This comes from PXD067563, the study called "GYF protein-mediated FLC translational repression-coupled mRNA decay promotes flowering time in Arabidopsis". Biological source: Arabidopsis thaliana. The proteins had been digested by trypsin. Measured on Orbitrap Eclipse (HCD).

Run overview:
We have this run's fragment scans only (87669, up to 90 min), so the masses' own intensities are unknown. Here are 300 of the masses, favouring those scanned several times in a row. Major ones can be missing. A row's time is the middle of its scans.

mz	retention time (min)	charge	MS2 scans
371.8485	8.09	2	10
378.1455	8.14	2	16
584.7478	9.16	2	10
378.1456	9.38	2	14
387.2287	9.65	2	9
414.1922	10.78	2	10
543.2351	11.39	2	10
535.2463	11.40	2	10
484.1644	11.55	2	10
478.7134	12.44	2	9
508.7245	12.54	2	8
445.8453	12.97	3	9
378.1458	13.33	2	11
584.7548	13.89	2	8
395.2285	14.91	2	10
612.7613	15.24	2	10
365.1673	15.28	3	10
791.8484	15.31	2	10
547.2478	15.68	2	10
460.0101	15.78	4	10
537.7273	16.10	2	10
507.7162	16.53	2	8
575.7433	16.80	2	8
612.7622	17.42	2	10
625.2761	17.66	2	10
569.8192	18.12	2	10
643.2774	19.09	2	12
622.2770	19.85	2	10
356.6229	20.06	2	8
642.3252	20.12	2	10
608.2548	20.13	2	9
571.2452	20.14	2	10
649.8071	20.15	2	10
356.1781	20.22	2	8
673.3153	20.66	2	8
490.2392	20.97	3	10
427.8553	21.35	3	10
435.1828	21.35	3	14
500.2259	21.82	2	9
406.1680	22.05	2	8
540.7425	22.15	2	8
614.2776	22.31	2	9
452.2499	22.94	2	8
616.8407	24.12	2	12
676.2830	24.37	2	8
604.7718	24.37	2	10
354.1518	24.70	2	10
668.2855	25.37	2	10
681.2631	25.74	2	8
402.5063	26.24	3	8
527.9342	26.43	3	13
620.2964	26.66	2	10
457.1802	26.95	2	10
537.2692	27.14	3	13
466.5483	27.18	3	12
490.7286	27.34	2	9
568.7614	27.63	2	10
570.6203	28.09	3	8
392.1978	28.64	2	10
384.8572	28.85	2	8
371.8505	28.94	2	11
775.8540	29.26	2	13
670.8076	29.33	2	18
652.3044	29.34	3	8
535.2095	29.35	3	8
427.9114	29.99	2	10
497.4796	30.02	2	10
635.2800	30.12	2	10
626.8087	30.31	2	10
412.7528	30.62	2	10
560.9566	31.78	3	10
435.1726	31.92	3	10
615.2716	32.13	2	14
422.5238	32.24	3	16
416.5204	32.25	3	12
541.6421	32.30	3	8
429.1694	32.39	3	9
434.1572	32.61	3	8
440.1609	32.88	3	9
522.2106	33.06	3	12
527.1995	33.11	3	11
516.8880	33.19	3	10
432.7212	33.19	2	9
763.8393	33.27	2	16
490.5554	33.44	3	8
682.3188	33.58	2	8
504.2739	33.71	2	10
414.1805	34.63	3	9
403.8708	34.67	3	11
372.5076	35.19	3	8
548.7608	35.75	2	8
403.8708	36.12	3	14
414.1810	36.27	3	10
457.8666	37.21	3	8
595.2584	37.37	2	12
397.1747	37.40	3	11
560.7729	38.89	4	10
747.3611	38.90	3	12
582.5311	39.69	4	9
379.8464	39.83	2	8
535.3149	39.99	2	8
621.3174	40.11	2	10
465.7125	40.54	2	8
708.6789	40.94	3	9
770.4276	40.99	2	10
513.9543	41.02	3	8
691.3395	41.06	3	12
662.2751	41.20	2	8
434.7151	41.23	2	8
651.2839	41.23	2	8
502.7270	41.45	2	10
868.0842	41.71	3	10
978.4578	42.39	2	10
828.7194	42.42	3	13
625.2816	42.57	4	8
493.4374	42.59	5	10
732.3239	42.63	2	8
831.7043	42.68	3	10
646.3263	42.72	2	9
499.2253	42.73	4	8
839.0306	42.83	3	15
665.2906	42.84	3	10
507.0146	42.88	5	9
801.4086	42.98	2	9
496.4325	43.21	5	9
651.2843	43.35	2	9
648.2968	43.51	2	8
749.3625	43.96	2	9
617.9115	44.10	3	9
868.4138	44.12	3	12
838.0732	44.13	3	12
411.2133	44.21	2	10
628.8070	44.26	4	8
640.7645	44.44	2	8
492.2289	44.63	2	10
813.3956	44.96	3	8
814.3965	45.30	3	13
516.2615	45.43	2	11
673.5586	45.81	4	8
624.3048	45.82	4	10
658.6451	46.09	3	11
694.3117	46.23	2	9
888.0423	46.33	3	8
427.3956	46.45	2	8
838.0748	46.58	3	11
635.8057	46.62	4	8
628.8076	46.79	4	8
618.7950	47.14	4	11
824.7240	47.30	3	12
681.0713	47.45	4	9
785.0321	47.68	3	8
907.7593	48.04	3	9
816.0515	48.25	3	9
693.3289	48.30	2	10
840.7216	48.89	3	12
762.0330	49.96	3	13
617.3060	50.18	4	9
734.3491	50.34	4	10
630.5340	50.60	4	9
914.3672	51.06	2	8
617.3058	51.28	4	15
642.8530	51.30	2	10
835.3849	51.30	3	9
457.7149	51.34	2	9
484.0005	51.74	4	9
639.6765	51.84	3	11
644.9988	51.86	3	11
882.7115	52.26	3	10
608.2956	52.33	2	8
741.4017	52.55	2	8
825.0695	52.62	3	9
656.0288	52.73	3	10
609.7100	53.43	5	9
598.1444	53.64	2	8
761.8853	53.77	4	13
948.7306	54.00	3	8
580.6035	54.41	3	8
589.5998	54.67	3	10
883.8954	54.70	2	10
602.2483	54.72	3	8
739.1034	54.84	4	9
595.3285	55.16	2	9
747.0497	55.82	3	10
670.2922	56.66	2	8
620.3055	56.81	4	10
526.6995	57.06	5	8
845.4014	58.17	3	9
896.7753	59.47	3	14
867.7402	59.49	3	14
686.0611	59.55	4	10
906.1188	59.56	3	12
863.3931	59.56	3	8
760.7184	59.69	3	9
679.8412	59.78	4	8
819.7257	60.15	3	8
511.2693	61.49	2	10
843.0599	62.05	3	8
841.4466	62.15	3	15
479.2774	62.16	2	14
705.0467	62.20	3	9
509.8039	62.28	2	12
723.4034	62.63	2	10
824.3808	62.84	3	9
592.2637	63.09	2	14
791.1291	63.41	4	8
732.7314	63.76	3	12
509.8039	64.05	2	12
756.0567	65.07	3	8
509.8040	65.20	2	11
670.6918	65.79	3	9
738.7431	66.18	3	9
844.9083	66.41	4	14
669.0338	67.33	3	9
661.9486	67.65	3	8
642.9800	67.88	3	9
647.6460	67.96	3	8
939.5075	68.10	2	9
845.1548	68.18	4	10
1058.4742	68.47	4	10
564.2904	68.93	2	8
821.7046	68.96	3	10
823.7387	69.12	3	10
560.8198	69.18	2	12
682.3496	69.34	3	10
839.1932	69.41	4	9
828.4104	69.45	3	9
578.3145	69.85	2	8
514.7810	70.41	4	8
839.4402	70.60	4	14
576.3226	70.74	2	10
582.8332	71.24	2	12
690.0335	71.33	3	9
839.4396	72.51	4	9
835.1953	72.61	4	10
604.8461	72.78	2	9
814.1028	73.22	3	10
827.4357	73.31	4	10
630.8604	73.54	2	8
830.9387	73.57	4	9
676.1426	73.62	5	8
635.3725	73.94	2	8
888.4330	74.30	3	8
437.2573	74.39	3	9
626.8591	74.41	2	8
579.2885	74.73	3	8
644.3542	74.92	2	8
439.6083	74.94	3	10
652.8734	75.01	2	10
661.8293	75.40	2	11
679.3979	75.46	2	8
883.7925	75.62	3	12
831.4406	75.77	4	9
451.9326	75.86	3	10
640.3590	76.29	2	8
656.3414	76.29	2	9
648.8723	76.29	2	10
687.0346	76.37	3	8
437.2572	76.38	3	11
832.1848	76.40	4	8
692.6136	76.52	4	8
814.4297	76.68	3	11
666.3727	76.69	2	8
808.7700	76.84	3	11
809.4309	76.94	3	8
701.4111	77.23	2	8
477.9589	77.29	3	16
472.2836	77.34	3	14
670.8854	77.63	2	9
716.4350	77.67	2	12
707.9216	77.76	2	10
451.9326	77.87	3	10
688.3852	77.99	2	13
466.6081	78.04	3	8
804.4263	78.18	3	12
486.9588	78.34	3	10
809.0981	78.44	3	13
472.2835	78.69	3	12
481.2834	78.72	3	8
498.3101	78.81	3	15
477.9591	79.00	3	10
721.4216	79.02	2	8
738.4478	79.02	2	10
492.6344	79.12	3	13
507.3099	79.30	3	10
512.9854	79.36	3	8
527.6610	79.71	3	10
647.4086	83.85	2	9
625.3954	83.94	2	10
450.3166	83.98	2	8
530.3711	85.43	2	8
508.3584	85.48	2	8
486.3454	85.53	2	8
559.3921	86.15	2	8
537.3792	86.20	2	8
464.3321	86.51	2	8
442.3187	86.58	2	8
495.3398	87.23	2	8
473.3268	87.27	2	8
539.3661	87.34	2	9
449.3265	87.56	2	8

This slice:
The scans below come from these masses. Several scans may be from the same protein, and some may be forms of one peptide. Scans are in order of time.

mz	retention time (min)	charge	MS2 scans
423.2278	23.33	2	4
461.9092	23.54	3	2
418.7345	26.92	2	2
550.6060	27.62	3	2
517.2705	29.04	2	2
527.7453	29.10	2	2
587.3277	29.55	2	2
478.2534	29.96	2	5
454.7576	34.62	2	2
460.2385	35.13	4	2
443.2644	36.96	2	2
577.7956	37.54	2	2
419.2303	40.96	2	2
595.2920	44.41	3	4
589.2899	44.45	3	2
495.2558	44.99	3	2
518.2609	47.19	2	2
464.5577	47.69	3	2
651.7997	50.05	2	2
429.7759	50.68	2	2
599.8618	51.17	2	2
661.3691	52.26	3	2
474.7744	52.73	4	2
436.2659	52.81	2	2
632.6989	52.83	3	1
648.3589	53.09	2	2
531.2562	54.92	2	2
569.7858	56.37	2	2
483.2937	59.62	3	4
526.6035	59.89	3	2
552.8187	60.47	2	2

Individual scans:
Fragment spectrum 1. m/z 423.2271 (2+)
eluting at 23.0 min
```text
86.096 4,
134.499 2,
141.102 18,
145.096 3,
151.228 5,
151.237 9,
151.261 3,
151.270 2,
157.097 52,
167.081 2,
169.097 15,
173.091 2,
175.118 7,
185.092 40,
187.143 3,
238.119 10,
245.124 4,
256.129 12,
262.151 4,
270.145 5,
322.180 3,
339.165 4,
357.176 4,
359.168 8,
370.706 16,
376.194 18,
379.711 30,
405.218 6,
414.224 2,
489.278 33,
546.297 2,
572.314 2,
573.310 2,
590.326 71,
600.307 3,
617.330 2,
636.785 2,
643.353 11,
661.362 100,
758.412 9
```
Likeliest peptide: SPATGEKR, probability 45%
Annotation: {"661.36": "y6", "590.33": "y5", "157.10": "a2", "185.09": "b2", "489.28": "y4", "379.71": "y7++", "141.10": "PA-CO internal", "370.71": "y7-H2O++", "169.10": "PA internal", "256.13": "b3", "643.35": "y6-H2O", "238.12": "b3-H2O", "758.41": "y7", "175.12": "y1", "270.15": "PAT internal", "339.17": "b4-H2O", "357.18": "b4", "145.10": "AT-CO internal", "322.18": "y6-H2O++", "572.31": "y5-H2O", "167.08": "b2-H2O", "414.22": "precursor-H2O++", "173.09": "AT internal"}

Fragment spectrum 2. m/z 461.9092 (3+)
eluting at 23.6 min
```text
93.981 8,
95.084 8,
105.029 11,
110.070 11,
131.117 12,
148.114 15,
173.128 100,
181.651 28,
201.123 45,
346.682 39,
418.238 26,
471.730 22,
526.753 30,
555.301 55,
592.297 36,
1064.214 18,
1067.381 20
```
Likeliest peptide: SLLQSYHHVSGR, probability 90%
Annotation: {"173.13": "a2", "555.30": "y5", "201.12": "b2", "346.68": "y6++", "592.30": "y10++", "526.75": "y9-H2O++", "418.24": "y4", "471.73": "y8++", "110.07": "imm H"}

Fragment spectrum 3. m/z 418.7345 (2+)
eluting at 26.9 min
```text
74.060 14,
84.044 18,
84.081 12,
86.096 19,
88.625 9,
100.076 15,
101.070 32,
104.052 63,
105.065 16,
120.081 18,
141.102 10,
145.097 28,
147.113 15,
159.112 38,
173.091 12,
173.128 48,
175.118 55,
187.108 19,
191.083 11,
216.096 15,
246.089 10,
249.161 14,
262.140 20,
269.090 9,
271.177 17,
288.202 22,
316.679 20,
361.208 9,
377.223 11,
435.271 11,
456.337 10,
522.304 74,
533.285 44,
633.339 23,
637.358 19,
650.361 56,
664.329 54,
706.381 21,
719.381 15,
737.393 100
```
Likeliest peptide: VSQSFLR, probability 99%
Annotation: {"737.39": "y6", "522.30": "y4", "650.36": "y5", "175.12": "y1", "159.11": "a2", "101.07": "imm Q", "633.34": "y5-NH3", "288.20": "y2", "316.68": "y5-H2O++", "187.11": "b2", "86.10": "imm L/I", "84.04": "imm Q-NH3", "120.08": "imm F", "271.18": "y2-NH3", "216.10": "SQ internal", "719.38": "y6-H2O", "435.27": "y3"}

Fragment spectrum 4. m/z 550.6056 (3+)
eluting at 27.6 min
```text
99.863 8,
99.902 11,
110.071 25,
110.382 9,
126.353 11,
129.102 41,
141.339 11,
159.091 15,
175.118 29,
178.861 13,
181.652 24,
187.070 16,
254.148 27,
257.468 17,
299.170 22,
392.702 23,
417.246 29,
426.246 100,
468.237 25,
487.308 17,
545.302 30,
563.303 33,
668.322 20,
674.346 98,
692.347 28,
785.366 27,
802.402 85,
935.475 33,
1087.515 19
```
Likeliest peptide: KWEDGVGSVEHPGPR, probability 90%
Annotation: {"426.25": "y4", "674.35": "y6-H2O", "563.30": "y5", "935.48": "y9", "175.12": "y1", "692.35": "y6", "468.24": "y9++", "110.07": "imm H", "668.32": "y13++", "1087.52": "b10", "159.09": "imm W"}

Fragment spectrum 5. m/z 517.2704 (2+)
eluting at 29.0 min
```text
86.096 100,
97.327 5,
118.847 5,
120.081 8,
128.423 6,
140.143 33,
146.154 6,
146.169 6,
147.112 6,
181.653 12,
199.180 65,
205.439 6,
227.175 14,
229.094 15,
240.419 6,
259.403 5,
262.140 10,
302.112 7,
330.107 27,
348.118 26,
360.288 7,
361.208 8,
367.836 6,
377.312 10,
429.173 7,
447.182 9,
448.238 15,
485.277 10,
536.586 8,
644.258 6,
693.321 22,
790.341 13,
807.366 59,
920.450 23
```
Likeliest peptide: LLNNMSVDK, probability 99%
Annotation: {"86.10": "imm L/I", "199.18": "a2", "807.37": "y7", "920.45": "y8", "693.32": "y6", "448.24": "y4", "229.09": "NN internal", "227.18": "b2", "790.34": "y7-NH3", "262.14": "y2", "361.21": "y3", "147.11": "y1"}

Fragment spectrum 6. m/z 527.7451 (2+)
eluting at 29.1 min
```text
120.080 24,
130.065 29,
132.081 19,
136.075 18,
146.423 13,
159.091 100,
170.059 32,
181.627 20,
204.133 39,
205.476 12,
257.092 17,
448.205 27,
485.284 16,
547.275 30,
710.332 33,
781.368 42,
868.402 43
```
Likeliest peptide: WSAYVEDGK, probability 99%
Annotation: {"159.09": "imm W", "868.40": "y8", "781.37": "y7", "204.13": "y2", "710.33": "y6", "547.28": "y5", "448.21": "y4", "136.08": "imm Y"}

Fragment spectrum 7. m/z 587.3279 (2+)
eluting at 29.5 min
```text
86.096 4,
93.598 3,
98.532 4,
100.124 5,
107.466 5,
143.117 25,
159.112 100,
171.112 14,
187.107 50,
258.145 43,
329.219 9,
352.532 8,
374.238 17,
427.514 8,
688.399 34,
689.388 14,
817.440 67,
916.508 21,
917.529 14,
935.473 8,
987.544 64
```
Likeliest peptide: SVAVESQVGGIK, probability 90%
Annotation: {"159.11": "a2", "817.44": "y8", "987.54": "y10", "187.11": "b2", "258.15": "b3", "688.40": "y7", "143.12": "VA-CO internal", "916.51": "y9", "374.24": "y4", "171.11": "VA internal", "86.10": "imm L/I"}

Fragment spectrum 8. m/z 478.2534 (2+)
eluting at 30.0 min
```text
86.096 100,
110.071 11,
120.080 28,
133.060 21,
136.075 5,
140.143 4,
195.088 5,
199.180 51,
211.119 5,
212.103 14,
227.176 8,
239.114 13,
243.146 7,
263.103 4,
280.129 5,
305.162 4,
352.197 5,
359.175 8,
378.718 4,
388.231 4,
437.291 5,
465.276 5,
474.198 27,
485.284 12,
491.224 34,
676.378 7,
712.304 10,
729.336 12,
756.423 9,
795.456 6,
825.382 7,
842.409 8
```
Likeliest peptide: IITHPNFN, probability 98%
Annotation: {"86.10": "imm L/I", "199.18": "a2", "491.22": "y4", "120.08": "imm F", "474.20": "y4-NH3", "133.06": "y1", "212.10": "PN internal", "239.11": "TH internal", "729.34": "y6", "110.07": "imm H", "712.30": "y6-NH3", "227.18": "b2", "842.41": "y7", "825.38": "y7-NH3", "676.38": "b6", "280.13": "y2", "211.12": "TH-CO internal", "352.20": "ITH internal", "465.28": "b4", "263.10": "y2-NH3"}

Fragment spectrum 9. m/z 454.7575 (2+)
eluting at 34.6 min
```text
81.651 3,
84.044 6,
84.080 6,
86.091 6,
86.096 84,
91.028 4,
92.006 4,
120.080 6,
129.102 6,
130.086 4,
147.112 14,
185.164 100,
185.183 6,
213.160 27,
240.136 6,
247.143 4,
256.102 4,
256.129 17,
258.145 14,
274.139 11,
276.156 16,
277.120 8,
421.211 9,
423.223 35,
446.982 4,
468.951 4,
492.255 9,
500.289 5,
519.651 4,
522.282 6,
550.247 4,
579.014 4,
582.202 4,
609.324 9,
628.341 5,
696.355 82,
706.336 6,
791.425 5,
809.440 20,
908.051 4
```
Likeliest peptide: VLSSVFEK, probability 99%
Annotation: {"185.16": "a2", "86.10": "imm L/I", "696.36": "y6", "423.22": "y3", "213.16": "b2", "809.44": "y7", "256.13": "SSV-H2O internal", "276.16": "y2", "147.11": "y1", "258.15": "y2-H2O", "274.14": "SSV internal", "609.32": "y5", "421.21": "SSVF internal", "277.12": "FE internal", "129.10": "y1-H2O", "84.04": "imm E-H2O", "84.08": "imm K-NH3", "120.08": "imm F", "791.43": "y7-H2O", "247.14": "VF internal", "130.09": "y1-NH3"}

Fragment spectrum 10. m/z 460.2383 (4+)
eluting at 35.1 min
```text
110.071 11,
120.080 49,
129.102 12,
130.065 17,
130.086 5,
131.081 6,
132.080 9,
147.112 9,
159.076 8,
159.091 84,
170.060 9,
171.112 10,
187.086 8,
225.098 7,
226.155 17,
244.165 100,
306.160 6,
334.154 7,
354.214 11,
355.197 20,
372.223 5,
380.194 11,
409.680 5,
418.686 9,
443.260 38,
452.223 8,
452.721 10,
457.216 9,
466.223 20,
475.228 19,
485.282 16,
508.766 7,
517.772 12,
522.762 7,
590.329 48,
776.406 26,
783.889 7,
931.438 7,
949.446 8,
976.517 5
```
Likeliest peptide: LGTTQSHHSLWFAQPK, probability 99%
Annotation: {"244.17": "y2", "159.09": "imm W", "120.08": "imm F", "590.33": "y5", "443.26": "y4", "776.41": "y6", "355.20": "b4-H2O", "466.22": "b9-H2O++", "475.23": "b9++", "226.16": "y2-H2O", "129.10": "y1-H2O", "380.19": "y6-NH3++", "110.07": "imm H", "354.21": "y3-H2O", "171.11": "b2", "147.11": "y1", "949.45": "b9", "159.08": "GT internal", "225.10": "SH internal", "931.44": "b9-H2O", "334.15": "WF internal", "783.89": "y13++", "522.76": "b10-H2O++", "131.08": "GT-CO internal", "306.16": "WF-CO internal", "130.09": "y1-NH3", "976.52": "y8", "372.22": "y3"}

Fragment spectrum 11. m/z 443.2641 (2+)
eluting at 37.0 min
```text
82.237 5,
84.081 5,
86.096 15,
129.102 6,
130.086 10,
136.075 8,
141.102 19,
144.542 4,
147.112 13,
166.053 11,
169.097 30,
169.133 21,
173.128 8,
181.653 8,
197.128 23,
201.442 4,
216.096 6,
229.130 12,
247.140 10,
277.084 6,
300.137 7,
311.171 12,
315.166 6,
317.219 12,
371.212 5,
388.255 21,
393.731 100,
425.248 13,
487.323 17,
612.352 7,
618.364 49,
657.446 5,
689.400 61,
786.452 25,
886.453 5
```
Likeliest peptide: VPAMVAGLK, probability 99%
Annotation: {"393.73": "y8++", "689.40": "y7", "618.36": "y6", "169.10": "PA internal", "786.45": "y8", "197.13": "b2", "388.26": "y4", "169.13": "a2", "141.10": "PA-CO internal", "487.32": "y5", "86.10": "imm L/I", "147.11": "y1", "317.22": "y3", "130.09": "y1-NH3", "300.14": "PAM internal", "129.10": "y1-H2O", "84.08": "imm K-NH3"}

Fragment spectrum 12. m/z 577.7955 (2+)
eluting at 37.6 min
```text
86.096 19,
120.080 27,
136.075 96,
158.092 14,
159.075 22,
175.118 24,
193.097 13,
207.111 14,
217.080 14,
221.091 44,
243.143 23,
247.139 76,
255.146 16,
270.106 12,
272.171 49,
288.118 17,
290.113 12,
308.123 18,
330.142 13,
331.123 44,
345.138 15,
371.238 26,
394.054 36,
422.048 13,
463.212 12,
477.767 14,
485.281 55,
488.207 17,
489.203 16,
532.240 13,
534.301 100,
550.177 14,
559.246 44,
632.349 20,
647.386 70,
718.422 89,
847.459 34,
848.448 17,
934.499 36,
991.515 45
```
Likeliest peptide: YGSEAIYVPR, probability 99%
Annotation: {"534.30": "y4", "136.08": "imm Y", "718.42": "y6", "647.39": "y5", "272.17": "y2", "991.52": "y9", "221.09": "b2", "934.50": "y8", "847.46": "y7", "371.24": "y3", "175.12": "y1", "86.10": "imm L/I", "308.12": "b3", "288.12": "SEA internal", "255.15": "y2-NH3", "345.14": "GSEA internal", "217.08": "SE internal", "158.09": "y1-NH3", "193.10": "a2", "290.11": "b3-H2O", "270.11": "SEA-H2O internal"}

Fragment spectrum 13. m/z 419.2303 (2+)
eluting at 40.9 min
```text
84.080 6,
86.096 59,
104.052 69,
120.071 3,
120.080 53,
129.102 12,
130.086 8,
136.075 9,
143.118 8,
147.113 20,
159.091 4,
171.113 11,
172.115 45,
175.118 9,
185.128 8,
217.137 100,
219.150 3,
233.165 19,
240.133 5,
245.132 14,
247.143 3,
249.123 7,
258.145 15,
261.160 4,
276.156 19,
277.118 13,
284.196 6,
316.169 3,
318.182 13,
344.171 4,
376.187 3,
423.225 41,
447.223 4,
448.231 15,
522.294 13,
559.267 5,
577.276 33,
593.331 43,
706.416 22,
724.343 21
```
Likeliest peptide: MLAVFEK, probability 99%
Annotation: {"217.14": "a2", "104.05": "imm M", "86.10": "imm L/I", "120.08": "imm F", "593.33": "y5", "423.23": "y3", "706.42": "y6", "147.11": "y1", "276.16": "y2", "258.15": "y2-H2O", "245.13": "b2", "277.12": "FE internal", "318.18": "AVF internal", "522.29": "y4", "129.10": "y1-H2O", "171.11": "AV internal", "143.12": "AV-CO internal", "130.09": "y1-NH3", "185.13": "LA internal", "249.12": "FE-CO internal", "84.08": "imm K-NH3", "284.20": "LAV internal", "447.22": "AVFE internal", "316.17": "b3", "219.15": "VF-CO internal", "247.14": "VF internal", "376.19": "VFE internal"}

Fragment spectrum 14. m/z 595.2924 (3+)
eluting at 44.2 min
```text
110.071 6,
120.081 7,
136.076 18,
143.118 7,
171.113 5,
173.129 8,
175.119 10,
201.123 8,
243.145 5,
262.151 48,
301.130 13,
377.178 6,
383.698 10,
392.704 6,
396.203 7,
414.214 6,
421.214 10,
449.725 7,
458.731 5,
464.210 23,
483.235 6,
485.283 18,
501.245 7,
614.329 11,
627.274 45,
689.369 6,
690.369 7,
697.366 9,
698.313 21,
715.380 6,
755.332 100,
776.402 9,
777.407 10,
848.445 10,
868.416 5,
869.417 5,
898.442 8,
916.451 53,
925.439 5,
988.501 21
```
Likeliest peptide: HYLSLTSGGLGAYSDSR, probability 99%
Annotation: {"755.33": "y7", "916.45": "b9", "262.15": "y2", "627.27": "y5", "464.21": "y4", "698.31": "y6", "136.08": "imm Y", "301.13": "b2", "614.33": "b5", "175.12": "y1", "421.21": "b8-H2O++", "697.37": "b6-H2O", "898.44": "b9-H2O", "173.13": "LS-CO internal", "201.12": "LS internal", "449.73": "b9-H2O++", "501.25": "b4", "396.20": "b3-H2O", "143.12": "GL-CO internal", "392.70": "b7-H2O++", "483.24": "b4-H2O", "715.38": "b6", "414.21": "b3", "110.07": "imm H", "377.18": "y3", "925.44": "y9", "869.42": "y8 13C", "868.42": "y8", "171.11": "GL internal", "458.73": "b9++"}

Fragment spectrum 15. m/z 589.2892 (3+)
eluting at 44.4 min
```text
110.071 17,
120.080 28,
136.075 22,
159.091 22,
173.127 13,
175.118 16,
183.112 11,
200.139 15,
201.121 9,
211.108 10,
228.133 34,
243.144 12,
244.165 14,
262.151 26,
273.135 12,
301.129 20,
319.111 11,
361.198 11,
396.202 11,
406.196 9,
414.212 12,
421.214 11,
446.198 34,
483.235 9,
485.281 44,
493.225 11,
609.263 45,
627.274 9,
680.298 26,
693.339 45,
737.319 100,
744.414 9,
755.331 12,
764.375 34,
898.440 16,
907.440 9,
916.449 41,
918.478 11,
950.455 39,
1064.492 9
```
Likeliest peptide: no reliable match

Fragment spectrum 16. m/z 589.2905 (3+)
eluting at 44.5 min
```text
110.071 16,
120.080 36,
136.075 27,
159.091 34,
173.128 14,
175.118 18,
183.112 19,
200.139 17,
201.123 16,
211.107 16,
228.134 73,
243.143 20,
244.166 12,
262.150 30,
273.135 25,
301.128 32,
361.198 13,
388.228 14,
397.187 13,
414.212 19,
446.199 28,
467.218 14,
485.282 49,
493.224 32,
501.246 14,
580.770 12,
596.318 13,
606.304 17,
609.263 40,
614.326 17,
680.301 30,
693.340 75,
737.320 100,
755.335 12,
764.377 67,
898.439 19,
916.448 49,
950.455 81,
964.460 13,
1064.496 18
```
Against scan 14, this peptide measures about 18.01 Da lighter. Shared peaks include scan 14's b2, b3, b4, b5, b9, y1 and y2. Moved by the same mass: scan 14's y4 to 446.20, y5 to 609.26, y6 to 680.30, y7 to 737.32.
Likeliest peptide: HYLSLTSGGLGAYSD(-h2o)SR, probability 50%; alternatively HYLSLTSGGLGAYS(-h2o)DSR, probability 35%
Annotation for the first candidate: {"737.32": "y7", "228.13": "GGL internal", "916.45": "b9", "609.26": "y5", "301.13": "b2", "262.15": "y2", "680.30": "y6", "446.20": "y4", "136.08": "imm Y", "273.14": "a2", "414.21": "b3", "183.11": "LS-H2O internal", "898.44": "b9-H2O", "175.12": "y1", "614.33": "b5", "110.07": "imm H", "201.12": "LS internal", "173.13": "LS-CO internal", "501.25": "b4", "596.32": "b5-H2O"}

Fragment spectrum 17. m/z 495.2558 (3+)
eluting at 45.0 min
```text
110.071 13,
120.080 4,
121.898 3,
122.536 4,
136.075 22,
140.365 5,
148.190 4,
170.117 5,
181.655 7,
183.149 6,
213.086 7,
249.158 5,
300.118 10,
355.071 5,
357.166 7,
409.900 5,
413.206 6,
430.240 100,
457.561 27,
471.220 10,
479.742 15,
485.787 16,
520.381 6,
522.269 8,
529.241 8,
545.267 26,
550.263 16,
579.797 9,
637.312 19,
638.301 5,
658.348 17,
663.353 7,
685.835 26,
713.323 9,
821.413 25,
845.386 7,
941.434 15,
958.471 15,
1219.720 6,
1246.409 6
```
Likeliest peptide: LPDSLHYIDPTGR, probability 99%
Annotation: {"430.24": "y4", "457.56": "y12+++", "685.84": "y12++", "545.27": "y5", "821.41": "y7", "136.08": "imm Y", "637.31": "y11++", "658.35": "y6", "550.26": "PDSLH internal", "941.43": "y8-NH3", "958.47": "y8", "479.74": "y8++", "110.07": "imm H", "300.12": "PDS internal", "471.22": "y8-NH3++", "579.80": "y10++", "713.32": "PDSLHY internal", "529.24": "HYID internal", "213.09": "PD internal", "413.21": "b4", "183.15": "a2"}

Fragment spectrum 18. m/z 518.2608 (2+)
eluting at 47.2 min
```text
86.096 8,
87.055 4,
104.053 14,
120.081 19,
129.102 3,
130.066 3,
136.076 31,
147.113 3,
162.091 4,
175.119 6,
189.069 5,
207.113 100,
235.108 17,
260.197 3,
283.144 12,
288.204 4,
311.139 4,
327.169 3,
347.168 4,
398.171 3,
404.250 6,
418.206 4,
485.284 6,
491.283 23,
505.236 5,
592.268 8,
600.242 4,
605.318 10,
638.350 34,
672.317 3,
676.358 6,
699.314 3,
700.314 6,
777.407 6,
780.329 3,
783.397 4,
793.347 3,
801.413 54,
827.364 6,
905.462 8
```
Likeliest peptide: SFYFSGSLK, probability 99%
Annotation: {"207.11": "a2", "801.41": "y7", "638.35": "y6", "136.08": "imm Y", "491.28": "y5", "120.08": "imm F", "235.11": "b2", "283.14": "FY-CO internal", "86.10": "imm L/I", "404.25": "y4", "783.40": "y7-H2O", "311.14": "FY internal", "260.20": "y2", "129.10": "y1-H2O", "147.11": "y1", "398.17": "b3"}
Apparently also in the isolation window: MGATAPFWR, 2+, precursor 518.76. Ions: y1 175.12, b2 189.07, y4 605.32, y5 676.36, y6 777.41, y8 905.46

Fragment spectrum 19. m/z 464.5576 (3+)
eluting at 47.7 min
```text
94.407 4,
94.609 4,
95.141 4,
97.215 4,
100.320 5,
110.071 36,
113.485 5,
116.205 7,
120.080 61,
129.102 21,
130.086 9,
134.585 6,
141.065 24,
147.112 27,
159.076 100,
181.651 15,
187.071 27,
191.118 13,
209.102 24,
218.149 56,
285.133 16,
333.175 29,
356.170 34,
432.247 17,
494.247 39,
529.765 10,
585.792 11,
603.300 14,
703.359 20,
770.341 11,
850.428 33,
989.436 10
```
Likeliest peptide: DAFAHFGDVVDAK, probability 99%
Annotation: {"159.08": "a2", "120.08": "imm F", "218.15": "y2", "494.25": "y9++", "110.07": "imm H", "356.17": "FAH internal", "850.43": "y8", "333.18": "y3", "147.11": "y1", "187.07": "b2", "209.10": "AH internal", "129.10": "y1-H2O", "703.36": "y7", "432.25": "y4", "285.13": "HF internal", "603.30": "y11++", "529.77": "y10++", "130.09": "y1-NH3"}

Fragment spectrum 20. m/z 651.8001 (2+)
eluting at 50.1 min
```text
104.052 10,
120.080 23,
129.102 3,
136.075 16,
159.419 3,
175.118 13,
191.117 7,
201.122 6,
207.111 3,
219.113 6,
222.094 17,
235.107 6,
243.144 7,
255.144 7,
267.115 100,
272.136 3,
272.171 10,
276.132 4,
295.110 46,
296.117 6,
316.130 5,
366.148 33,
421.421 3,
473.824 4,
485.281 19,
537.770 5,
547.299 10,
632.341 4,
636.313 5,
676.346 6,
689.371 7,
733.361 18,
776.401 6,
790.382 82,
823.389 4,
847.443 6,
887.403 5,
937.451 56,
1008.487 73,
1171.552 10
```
Likeliest peptide: MYAFGGEFQPR, probability 99%
Annotation: {"267.12": "a2", "790.38": "y7", "1008.49": "y9", "937.45": "y8", "295.11": "b2", "366.15": "b3", "120.08": "imm F", "733.36": "y6", "136.08": "imm Y", "175.12": "y1", "272.17": "y2", "1171.55": "y10", "104.05": "imm M", "547.30": "y4", "255.14": "y2-NH3", "191.12": "AF-CO internal", "676.35": "y5", "235.11": "YA internal", "219.11": "AF internal", "276.13": "FQ internal", "207.11": "YA-CO internal"}

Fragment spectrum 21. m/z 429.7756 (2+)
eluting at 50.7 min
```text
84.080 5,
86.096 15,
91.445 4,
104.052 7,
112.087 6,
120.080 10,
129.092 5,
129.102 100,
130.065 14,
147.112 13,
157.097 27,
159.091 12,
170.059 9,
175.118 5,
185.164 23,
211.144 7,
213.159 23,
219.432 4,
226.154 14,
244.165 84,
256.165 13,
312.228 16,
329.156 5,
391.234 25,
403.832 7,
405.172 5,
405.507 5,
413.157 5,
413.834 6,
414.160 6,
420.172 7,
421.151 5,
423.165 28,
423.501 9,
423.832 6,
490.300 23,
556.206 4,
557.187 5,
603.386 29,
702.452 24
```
Likeliest peptide: GVVLVFPK, probability 99%
Annotation: {"129.10": "a2", "244.17": "y2", "603.39": "y5", "157.10": "b2", "391.23": "y3", "702.45": "y6", "213.16": "VL internal", "185.16": "VL-CO internal", "490.30": "y4", "312.23": "VVL internal", "86.10": "imm L/I", "226.15": "y2-H2O", "256.17": "b3", "147.11": "y1", "120.08": "imm F", "84.08": "imm K-NH3"}

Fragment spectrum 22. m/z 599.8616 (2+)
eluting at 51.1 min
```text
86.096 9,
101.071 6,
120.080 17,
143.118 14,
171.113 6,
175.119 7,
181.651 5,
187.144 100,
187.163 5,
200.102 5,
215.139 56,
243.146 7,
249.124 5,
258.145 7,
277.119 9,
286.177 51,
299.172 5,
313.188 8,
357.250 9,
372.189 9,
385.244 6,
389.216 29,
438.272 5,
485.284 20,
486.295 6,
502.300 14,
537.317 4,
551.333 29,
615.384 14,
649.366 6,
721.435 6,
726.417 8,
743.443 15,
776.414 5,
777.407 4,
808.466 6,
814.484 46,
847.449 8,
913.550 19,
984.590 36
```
Likeliest peptide: TLAVAQLINQK, probability 99%
Annotation: {"187.14": "a2", "215.14": "b2", "286.18": "b3", "814.48": "y7", "984.59": "y9", "389.22": "y3", "913.55": "y8", "743.44": "y6", "143.12": "AV-CO internal", "502.30": "y4", "615.38": "y5", "86.10": "imm L/I", "357.25": "a4", "372.19": "y3-NH3", "313.19": "AQL internal", "726.42": "y6-NH3", "258.15": "y2-NH3", "171.11": "AV internal", "101.07": "imm Q", "385.24": "b4", "438.27": "b5-H2O", "299.17": "VAQ internal", "200.10": "AQ internal"}

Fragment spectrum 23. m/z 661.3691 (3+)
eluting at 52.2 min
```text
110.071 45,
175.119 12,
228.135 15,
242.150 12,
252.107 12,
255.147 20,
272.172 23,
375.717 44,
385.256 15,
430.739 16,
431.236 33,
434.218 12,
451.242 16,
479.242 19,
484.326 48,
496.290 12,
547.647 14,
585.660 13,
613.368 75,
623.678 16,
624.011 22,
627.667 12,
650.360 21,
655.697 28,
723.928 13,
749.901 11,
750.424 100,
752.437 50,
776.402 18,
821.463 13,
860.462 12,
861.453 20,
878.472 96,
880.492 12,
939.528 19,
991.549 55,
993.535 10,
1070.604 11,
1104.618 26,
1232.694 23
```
Likeliest peptide: LNNHGTLGALLQHEVLPR, probability 99%
Annotation: {"750.42": "y6", "613.37": "y5", "991.55": "precursor++", "752.44": "y14++", "484.33": "y4", "110.07": "imm H", "375.72": "y6++", "431.24": "y7-NH3++", "655.70": "precursor-NH3+++", "1104.62": "b11", "272.17": "y2", "624.01": "y17+++ 13C", "255.15": "y2-NH3", "861.45": "y7-NH3", "479.24": "b4", "430.74": "y7-H2O++", "623.68": "y17+++", "451.24": "a4", "228.14": "b2", "385.26": "y3", "547.65": "y15+++", "585.66": "y16+++", "723.93": "y13++", "175.12": "y1", "252.11": "NH internal", "242.15": "LQ internal", "496.29": "y8++", "749.90": "b14++"}

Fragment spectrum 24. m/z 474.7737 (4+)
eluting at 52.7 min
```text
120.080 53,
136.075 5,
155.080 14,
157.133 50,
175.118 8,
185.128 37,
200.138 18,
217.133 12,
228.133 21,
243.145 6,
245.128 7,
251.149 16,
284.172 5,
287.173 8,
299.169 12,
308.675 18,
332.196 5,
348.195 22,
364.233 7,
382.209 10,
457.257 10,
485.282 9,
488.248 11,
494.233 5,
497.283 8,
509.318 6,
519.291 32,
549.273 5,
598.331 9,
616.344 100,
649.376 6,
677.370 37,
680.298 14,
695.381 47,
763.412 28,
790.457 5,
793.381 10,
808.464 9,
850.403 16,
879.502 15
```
Likeliest peptide: LHLAGQGINLALPTGVGHK, probability 99%
Annotation: {"695.38": "y7", "677.37": "b7", "348.20": "y7++", "251.15": "b2", "879.50": "y9", "299.17": "QGI internal", "808.46": "y8", "598.33": "y6", "497.28": "y5", "364.23": "b3", "649.38": "a7", "790.46": "b8", "549.27": "PTGVGH internal", "284.17": "y2"}
Apparently also in the isolation window: ALFPPFQK, 2+, precursor 474.27. Ions: b2 185.13, b3 332.20, y4 519.29, y5 616.34, y6 763.41

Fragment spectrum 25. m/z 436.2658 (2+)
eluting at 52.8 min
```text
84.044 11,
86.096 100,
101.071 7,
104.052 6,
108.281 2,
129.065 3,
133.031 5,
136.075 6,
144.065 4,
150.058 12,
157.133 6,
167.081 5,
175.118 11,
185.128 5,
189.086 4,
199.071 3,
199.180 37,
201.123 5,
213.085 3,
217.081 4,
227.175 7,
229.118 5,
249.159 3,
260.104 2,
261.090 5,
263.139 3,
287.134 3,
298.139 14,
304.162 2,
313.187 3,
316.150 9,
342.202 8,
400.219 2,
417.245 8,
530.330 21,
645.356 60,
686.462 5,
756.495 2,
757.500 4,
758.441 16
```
Likeliest peptide: LLDLLER, probability 95%
Annotation: {"86.10": "imm L/I", "645.36": "y5", "199.18": "a2", "530.33": "y4", "758.44": "y6", "175.12": "y1", "84.04": "imm E-H2O", "342.20": "b3", "417.25": "y3", "227.18": "b2", "229.12": "LD internal", "201.12": "LD-CO internal", "287.13": "y2-NH3", "400.22": "y3-NH3", "304.16": "y2"}

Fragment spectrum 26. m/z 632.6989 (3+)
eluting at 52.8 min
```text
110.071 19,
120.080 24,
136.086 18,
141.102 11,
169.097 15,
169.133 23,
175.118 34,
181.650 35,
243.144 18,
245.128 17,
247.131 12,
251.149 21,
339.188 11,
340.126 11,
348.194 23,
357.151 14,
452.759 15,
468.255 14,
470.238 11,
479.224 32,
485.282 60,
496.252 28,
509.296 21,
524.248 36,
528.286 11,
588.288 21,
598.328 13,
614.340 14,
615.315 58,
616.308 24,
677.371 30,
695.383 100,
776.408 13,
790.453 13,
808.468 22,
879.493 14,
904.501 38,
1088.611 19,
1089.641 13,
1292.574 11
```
The same neutral mass as scan 24, in a different charge state and at about the same time. Shared peaks include scan 24's b2, b7, b8, y6, y7, y7++, y8 and y9.
Likeliest peptide: LHLAGQGINLALPTGVGHK, probability 90%
Annotation: {"695.38": "y7", "904.50": "b9", "677.37": "b7", "348.19": "y7++", "808.47": "y8", "251.15": "b2", "509.30": "b10++", "1088.61": "b11", "110.07": "imm H", "452.76": "b9++", "879.49": "y9", "598.33": "y6", "790.45": "b8", "339.19": "b7++"}

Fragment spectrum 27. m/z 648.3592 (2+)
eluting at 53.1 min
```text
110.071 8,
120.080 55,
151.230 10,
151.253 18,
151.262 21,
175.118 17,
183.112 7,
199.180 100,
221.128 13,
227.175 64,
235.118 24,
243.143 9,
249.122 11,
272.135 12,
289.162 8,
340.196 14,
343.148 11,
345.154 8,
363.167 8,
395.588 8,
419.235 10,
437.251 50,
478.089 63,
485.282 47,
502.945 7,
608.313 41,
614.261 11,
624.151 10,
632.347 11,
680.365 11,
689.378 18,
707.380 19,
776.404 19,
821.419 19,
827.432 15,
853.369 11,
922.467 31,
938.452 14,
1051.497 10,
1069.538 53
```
Likeliest peptide: IIFTNVGNPHAL, probability 99%
Annotation: {"199.18": "a2", "227.18": "b2", "120.08": "imm F", "1069.54": "y10", "437.25": "y4", "608.31": "y6", "922.47": "y9", "235.12": "PH internal", "821.42": "y8", "707.38": "y7", "340.20": "y3", "221.13": "FT-CO internal", "249.12": "FT internal", "419.24": "y4-H2O", "345.15": "FTN-H2O internal", "110.07": "imm H", "363.17": "FTN internal"}

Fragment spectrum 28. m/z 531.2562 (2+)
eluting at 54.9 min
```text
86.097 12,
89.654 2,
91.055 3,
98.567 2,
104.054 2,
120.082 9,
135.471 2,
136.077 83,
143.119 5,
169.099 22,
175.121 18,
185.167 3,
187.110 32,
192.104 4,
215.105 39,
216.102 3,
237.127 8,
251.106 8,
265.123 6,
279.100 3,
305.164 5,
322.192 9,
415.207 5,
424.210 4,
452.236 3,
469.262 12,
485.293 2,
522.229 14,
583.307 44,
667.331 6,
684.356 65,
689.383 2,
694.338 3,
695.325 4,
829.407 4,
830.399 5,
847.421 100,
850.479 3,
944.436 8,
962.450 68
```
Likeliest peptide: VDYTNFFR, probability 99%
Annotation: {"847.42": "y6", "136.08": "imm Y", "962.45": "y7", "684.36": "y5", "583.31": "y4", "215.11": "b2", "187.11": "a2", "175.12": "y1", "469.26": "y3", "322.19": "y2", "120.08": "imm F", "944.44": "y7-H2O", "251.11": "DY-CO internal", "237.13": "YT-CO internal", "265.12": "YT internal", "667.33": "y5-NH3", "415.21": "y6-H2O++", "830.40": "y6-NH3", "305.16": "y2-NH3", "829.41": "y6-H2O", "424.21": "y6++", "279.10": "DY internal", "216.10": "TN internal", "452.24": "y3-NH3"}

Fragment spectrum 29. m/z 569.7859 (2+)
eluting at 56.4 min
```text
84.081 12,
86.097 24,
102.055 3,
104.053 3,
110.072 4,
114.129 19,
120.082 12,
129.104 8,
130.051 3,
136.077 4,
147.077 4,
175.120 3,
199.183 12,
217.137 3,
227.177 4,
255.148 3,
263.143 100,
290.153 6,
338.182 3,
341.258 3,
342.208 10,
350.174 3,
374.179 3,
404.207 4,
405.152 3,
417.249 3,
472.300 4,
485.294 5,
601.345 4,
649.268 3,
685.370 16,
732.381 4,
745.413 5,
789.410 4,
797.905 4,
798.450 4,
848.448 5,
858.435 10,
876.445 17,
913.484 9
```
Likeliest peptide: KVLMEMGSPF, probability 99%
Annotation: {"263.14": "y2", "86.10": "imm L/I", "876.45": "b8", "84.08": "imm K-NH3", "120.08": "imm F", "858.44": "b8-H2O", "848.45": "a8", "789.41": "b7", "732.38": "b6", "601.35": "b5", "472.30": "b4", "350.17": "y3", "649.27": "y6-H2O", "374.18": "LME internal", "341.26": "b3", "102.06": "imm E", "104.05": "imm M"}

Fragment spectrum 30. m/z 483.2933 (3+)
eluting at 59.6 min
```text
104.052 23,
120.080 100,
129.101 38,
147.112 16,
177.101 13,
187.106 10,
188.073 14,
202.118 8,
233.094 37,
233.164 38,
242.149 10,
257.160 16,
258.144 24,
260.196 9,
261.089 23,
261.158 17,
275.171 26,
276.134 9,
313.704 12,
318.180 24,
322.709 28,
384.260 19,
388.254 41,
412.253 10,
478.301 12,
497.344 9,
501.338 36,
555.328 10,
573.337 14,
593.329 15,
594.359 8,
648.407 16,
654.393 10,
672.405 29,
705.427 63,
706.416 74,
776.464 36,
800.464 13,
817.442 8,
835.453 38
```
Likeliest peptide: FLKPSVAGFLLQK, probability 99%
Annotation: {"120.08": "imm F", "705.43": "y6", "388.25": "y3", "233.16": "a2", "129.10": "y1-H2O", "501.34": "y4", "776.46": "y7", "672.41": "b6", "275.17": "y2", "318.18": "GFL internal", "258.14": "y2-NH3", "261.16": "b2", "147.11": "y1", "648.41": "y5", "257.16": "y2-H2O", "573.34": "b5", "800.46": "b8", "187.11": "SV internal", "242.15": "LQ internal", "412.25": "KPSV internal", "555.33": "b5-H2O", "654.39": "b6-H2O", "276.13": "AGF internal", "594.36": "y11++"}

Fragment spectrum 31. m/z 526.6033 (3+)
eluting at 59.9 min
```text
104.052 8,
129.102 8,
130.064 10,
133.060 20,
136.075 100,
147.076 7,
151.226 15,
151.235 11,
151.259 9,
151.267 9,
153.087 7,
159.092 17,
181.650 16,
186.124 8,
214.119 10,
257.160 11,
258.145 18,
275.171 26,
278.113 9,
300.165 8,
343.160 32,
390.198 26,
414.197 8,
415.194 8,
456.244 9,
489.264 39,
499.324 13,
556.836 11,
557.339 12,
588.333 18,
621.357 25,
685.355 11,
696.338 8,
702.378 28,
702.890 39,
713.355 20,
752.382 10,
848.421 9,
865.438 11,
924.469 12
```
Likeliest peptide: LNDLWAYNVVDQK, probability 99%
Annotation: {"136.08": "imm Y", "489.26": "y4", "343.16": "b3", "702.38": "y6", "275.17": "y2", "390.20": "y3", "713.36": "b6", "588.33": "y5", "258.15": "y2-NH3", "159.09": "imm W", "257.16": "y2-H2O", "865.44": "y7", "685.36": "y6-NH3", "214.12": "NV internal", "456.24": "b4", "278.11": "YN internal", "186.12": "NV-CO internal", "696.34": "b6-NH3", "129.10": "y1-H2O", "415.19": "DLW internal"}

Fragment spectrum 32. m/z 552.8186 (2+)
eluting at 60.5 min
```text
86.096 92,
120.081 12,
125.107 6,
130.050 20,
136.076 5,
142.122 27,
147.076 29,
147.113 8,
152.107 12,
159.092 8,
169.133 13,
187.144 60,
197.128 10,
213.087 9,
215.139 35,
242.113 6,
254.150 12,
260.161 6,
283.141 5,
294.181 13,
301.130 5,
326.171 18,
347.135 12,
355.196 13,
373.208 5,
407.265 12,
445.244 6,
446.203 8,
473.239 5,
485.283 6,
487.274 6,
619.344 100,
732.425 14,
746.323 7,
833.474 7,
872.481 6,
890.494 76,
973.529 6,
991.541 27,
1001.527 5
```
Likeliest peptide: LTGTIPDIFK, probability 99%
Annotation: {"619.34": "y5", "86.10": "imm L/I", "890.49": "y8", "187.14": "a2", "215.14": "b2", "991.54": "y9", "326.17": "IPD internal", "732.43": "y6", "355.20": "b4-H2O", "294.18": "y2", "120.08": "imm F", "407.27": "y3", "254.15": "b3-H2O", "197.13": "b2-H2O", "213.09": "PD internal", "147.11": "y1", "833.47": "y7", "973.53": "y9-H2O", "872.48": "y8-H2O", "487.27": "y9-H2O++", "473.24": "PDIF internal", "373.21": "b4"}

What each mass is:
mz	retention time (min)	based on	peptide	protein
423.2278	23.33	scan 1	SPATGEKR (only a guess)	-
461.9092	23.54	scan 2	SLLQSYHHVSGR	CER2
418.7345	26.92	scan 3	VSQSFLR	Selenoprotein O (A0A178U9F5)
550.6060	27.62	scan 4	KWEDGVGSVEHPGPR	thiohydroximate-O-sulfate sulfate/sulfur-lyase (nitrile-forming) (A0A7G2EIY8)
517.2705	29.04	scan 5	LLNNMSVDK	Selenoprotein O (A0A178U9F5)
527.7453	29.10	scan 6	WSAYVEDGK	PRXIIF
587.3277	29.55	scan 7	SVAVESQVGGIK	At2g37500
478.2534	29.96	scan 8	IITHPNFN	Trypsin (P00761) of Sus scrofa, a contaminant
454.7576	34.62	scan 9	VLSSVFEK	DAPB1 (or a close relative)
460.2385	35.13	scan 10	LGTTQSHHSLWFAQPK	rps3
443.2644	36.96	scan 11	VPAMVAGLK	Leucine-rich repeat (LRR) family protein (A0A1P8AWX3)
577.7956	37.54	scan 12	YGSEAIYVPR	CCD1
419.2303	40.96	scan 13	MLAVFEK	DUF3700 domain-containing protein (A0A178U6D3)
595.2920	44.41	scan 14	HYLSLTSGGLGAYSDSR	GGAT1 (or a close relative)
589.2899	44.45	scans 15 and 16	HYLSLTSGGLGAYSD(-h2o)SR (site uncertain)	GGAT1 (or a close relative)
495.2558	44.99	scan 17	LPDSLHYIDPTGR	BON2
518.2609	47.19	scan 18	SFYFSGSLK	AED3
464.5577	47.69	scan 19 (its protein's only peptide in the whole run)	DAFAHFGDVVDAK	RBG2 (rests on one peptide)
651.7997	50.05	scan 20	MYAFGGEFQPR	thiohydroximate-O-sulfate sulfate/sulfur-lyase (nitrile-forming) (A0A7G2EIY8)
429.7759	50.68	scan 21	GVVLVFPK	CER2
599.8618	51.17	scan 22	TLAVAQLINQK	Selenoprotein O (A0A178U9F5)
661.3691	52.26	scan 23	LNNHGTLGALLQHEVLPR	VDAC2
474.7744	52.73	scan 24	LHLAGQGINLALPTGVGHK	BON2
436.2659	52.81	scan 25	LLDLLER	CCD1
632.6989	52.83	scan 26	LHLAGQGINLALPTGVGHK	BON2
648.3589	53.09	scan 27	IIFTNVGNPHAL	GGAT1 (or a close relative)
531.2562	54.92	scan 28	VDYTNFFR	Selenoprotein O (A0A178U9F5)
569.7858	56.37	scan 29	KVLMEMGSPF	GGAT1
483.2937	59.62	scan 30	FLKPSVAGFLLQK	PGK1 (or a close relative)
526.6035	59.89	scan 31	LNDLWAYNVVDQK	thiohydroximate-O-sulfate sulfate/sulfur-lyase (nitrile-forming) (A0A7G2EIY8)
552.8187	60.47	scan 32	LTGTIPDIFK	Leucine-rich repeat (LRR) family protein (A0A1P8AWX3)

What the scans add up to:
- Scans 2 and 21: 2 peptides of Protein ECERIFERUM 2 (CER2, Q39048). These scans cover residues 66-77 and 386-393 of its 421 residues.
- Scans 3, 5, 22 and 28: 4 peptides of Selenoprotein O (AXX17_At5g12450, A0A178U9F5). These scans cover residues 287-293, 440-450 and 488-504 of its 633 residues.
- Scans 4, 20 and 31: 3 peptides of thiohydroximate-O-sulfate sulfate/sulfur-lyase (nitrile-forming) (AT9943_LOCUS10409, A0A7G2EIY8). These scans cover residues 35-45, 150-162 and 273-287 of its 329 residues.
- Scans 11 and 32: 2 peptides of Leucine-rich repeat (LRR) family protein (At1g33590, A0A1P8AWX3). These scans cover residues 247-256 and 467-475 of its 514 residues.
- Scans 12 and 25: 2 peptides of Carotenoid 9,10(9',10')-cleavage dioxygenase 1 (CCD1, O65572). These scans cover residues 26-32 and 463-472 of its 538 residues.
- Scans 14, 16, 27 and 29: 3 peptides of Glutamate--glyoxylate aminotransferase 1 (GGAT1, Q9LR30). These scans cover residues 40-51, 91-107 and 268-277 of its 481 residues. 2 of the peptides could also come from a close relative.
- Scans 17, 24 and 26: 2 peptides of Protein BONZAI 2 (BON2, Q5S1W2). These scans cover residues 292-310 and 360-372 of its 586 residues.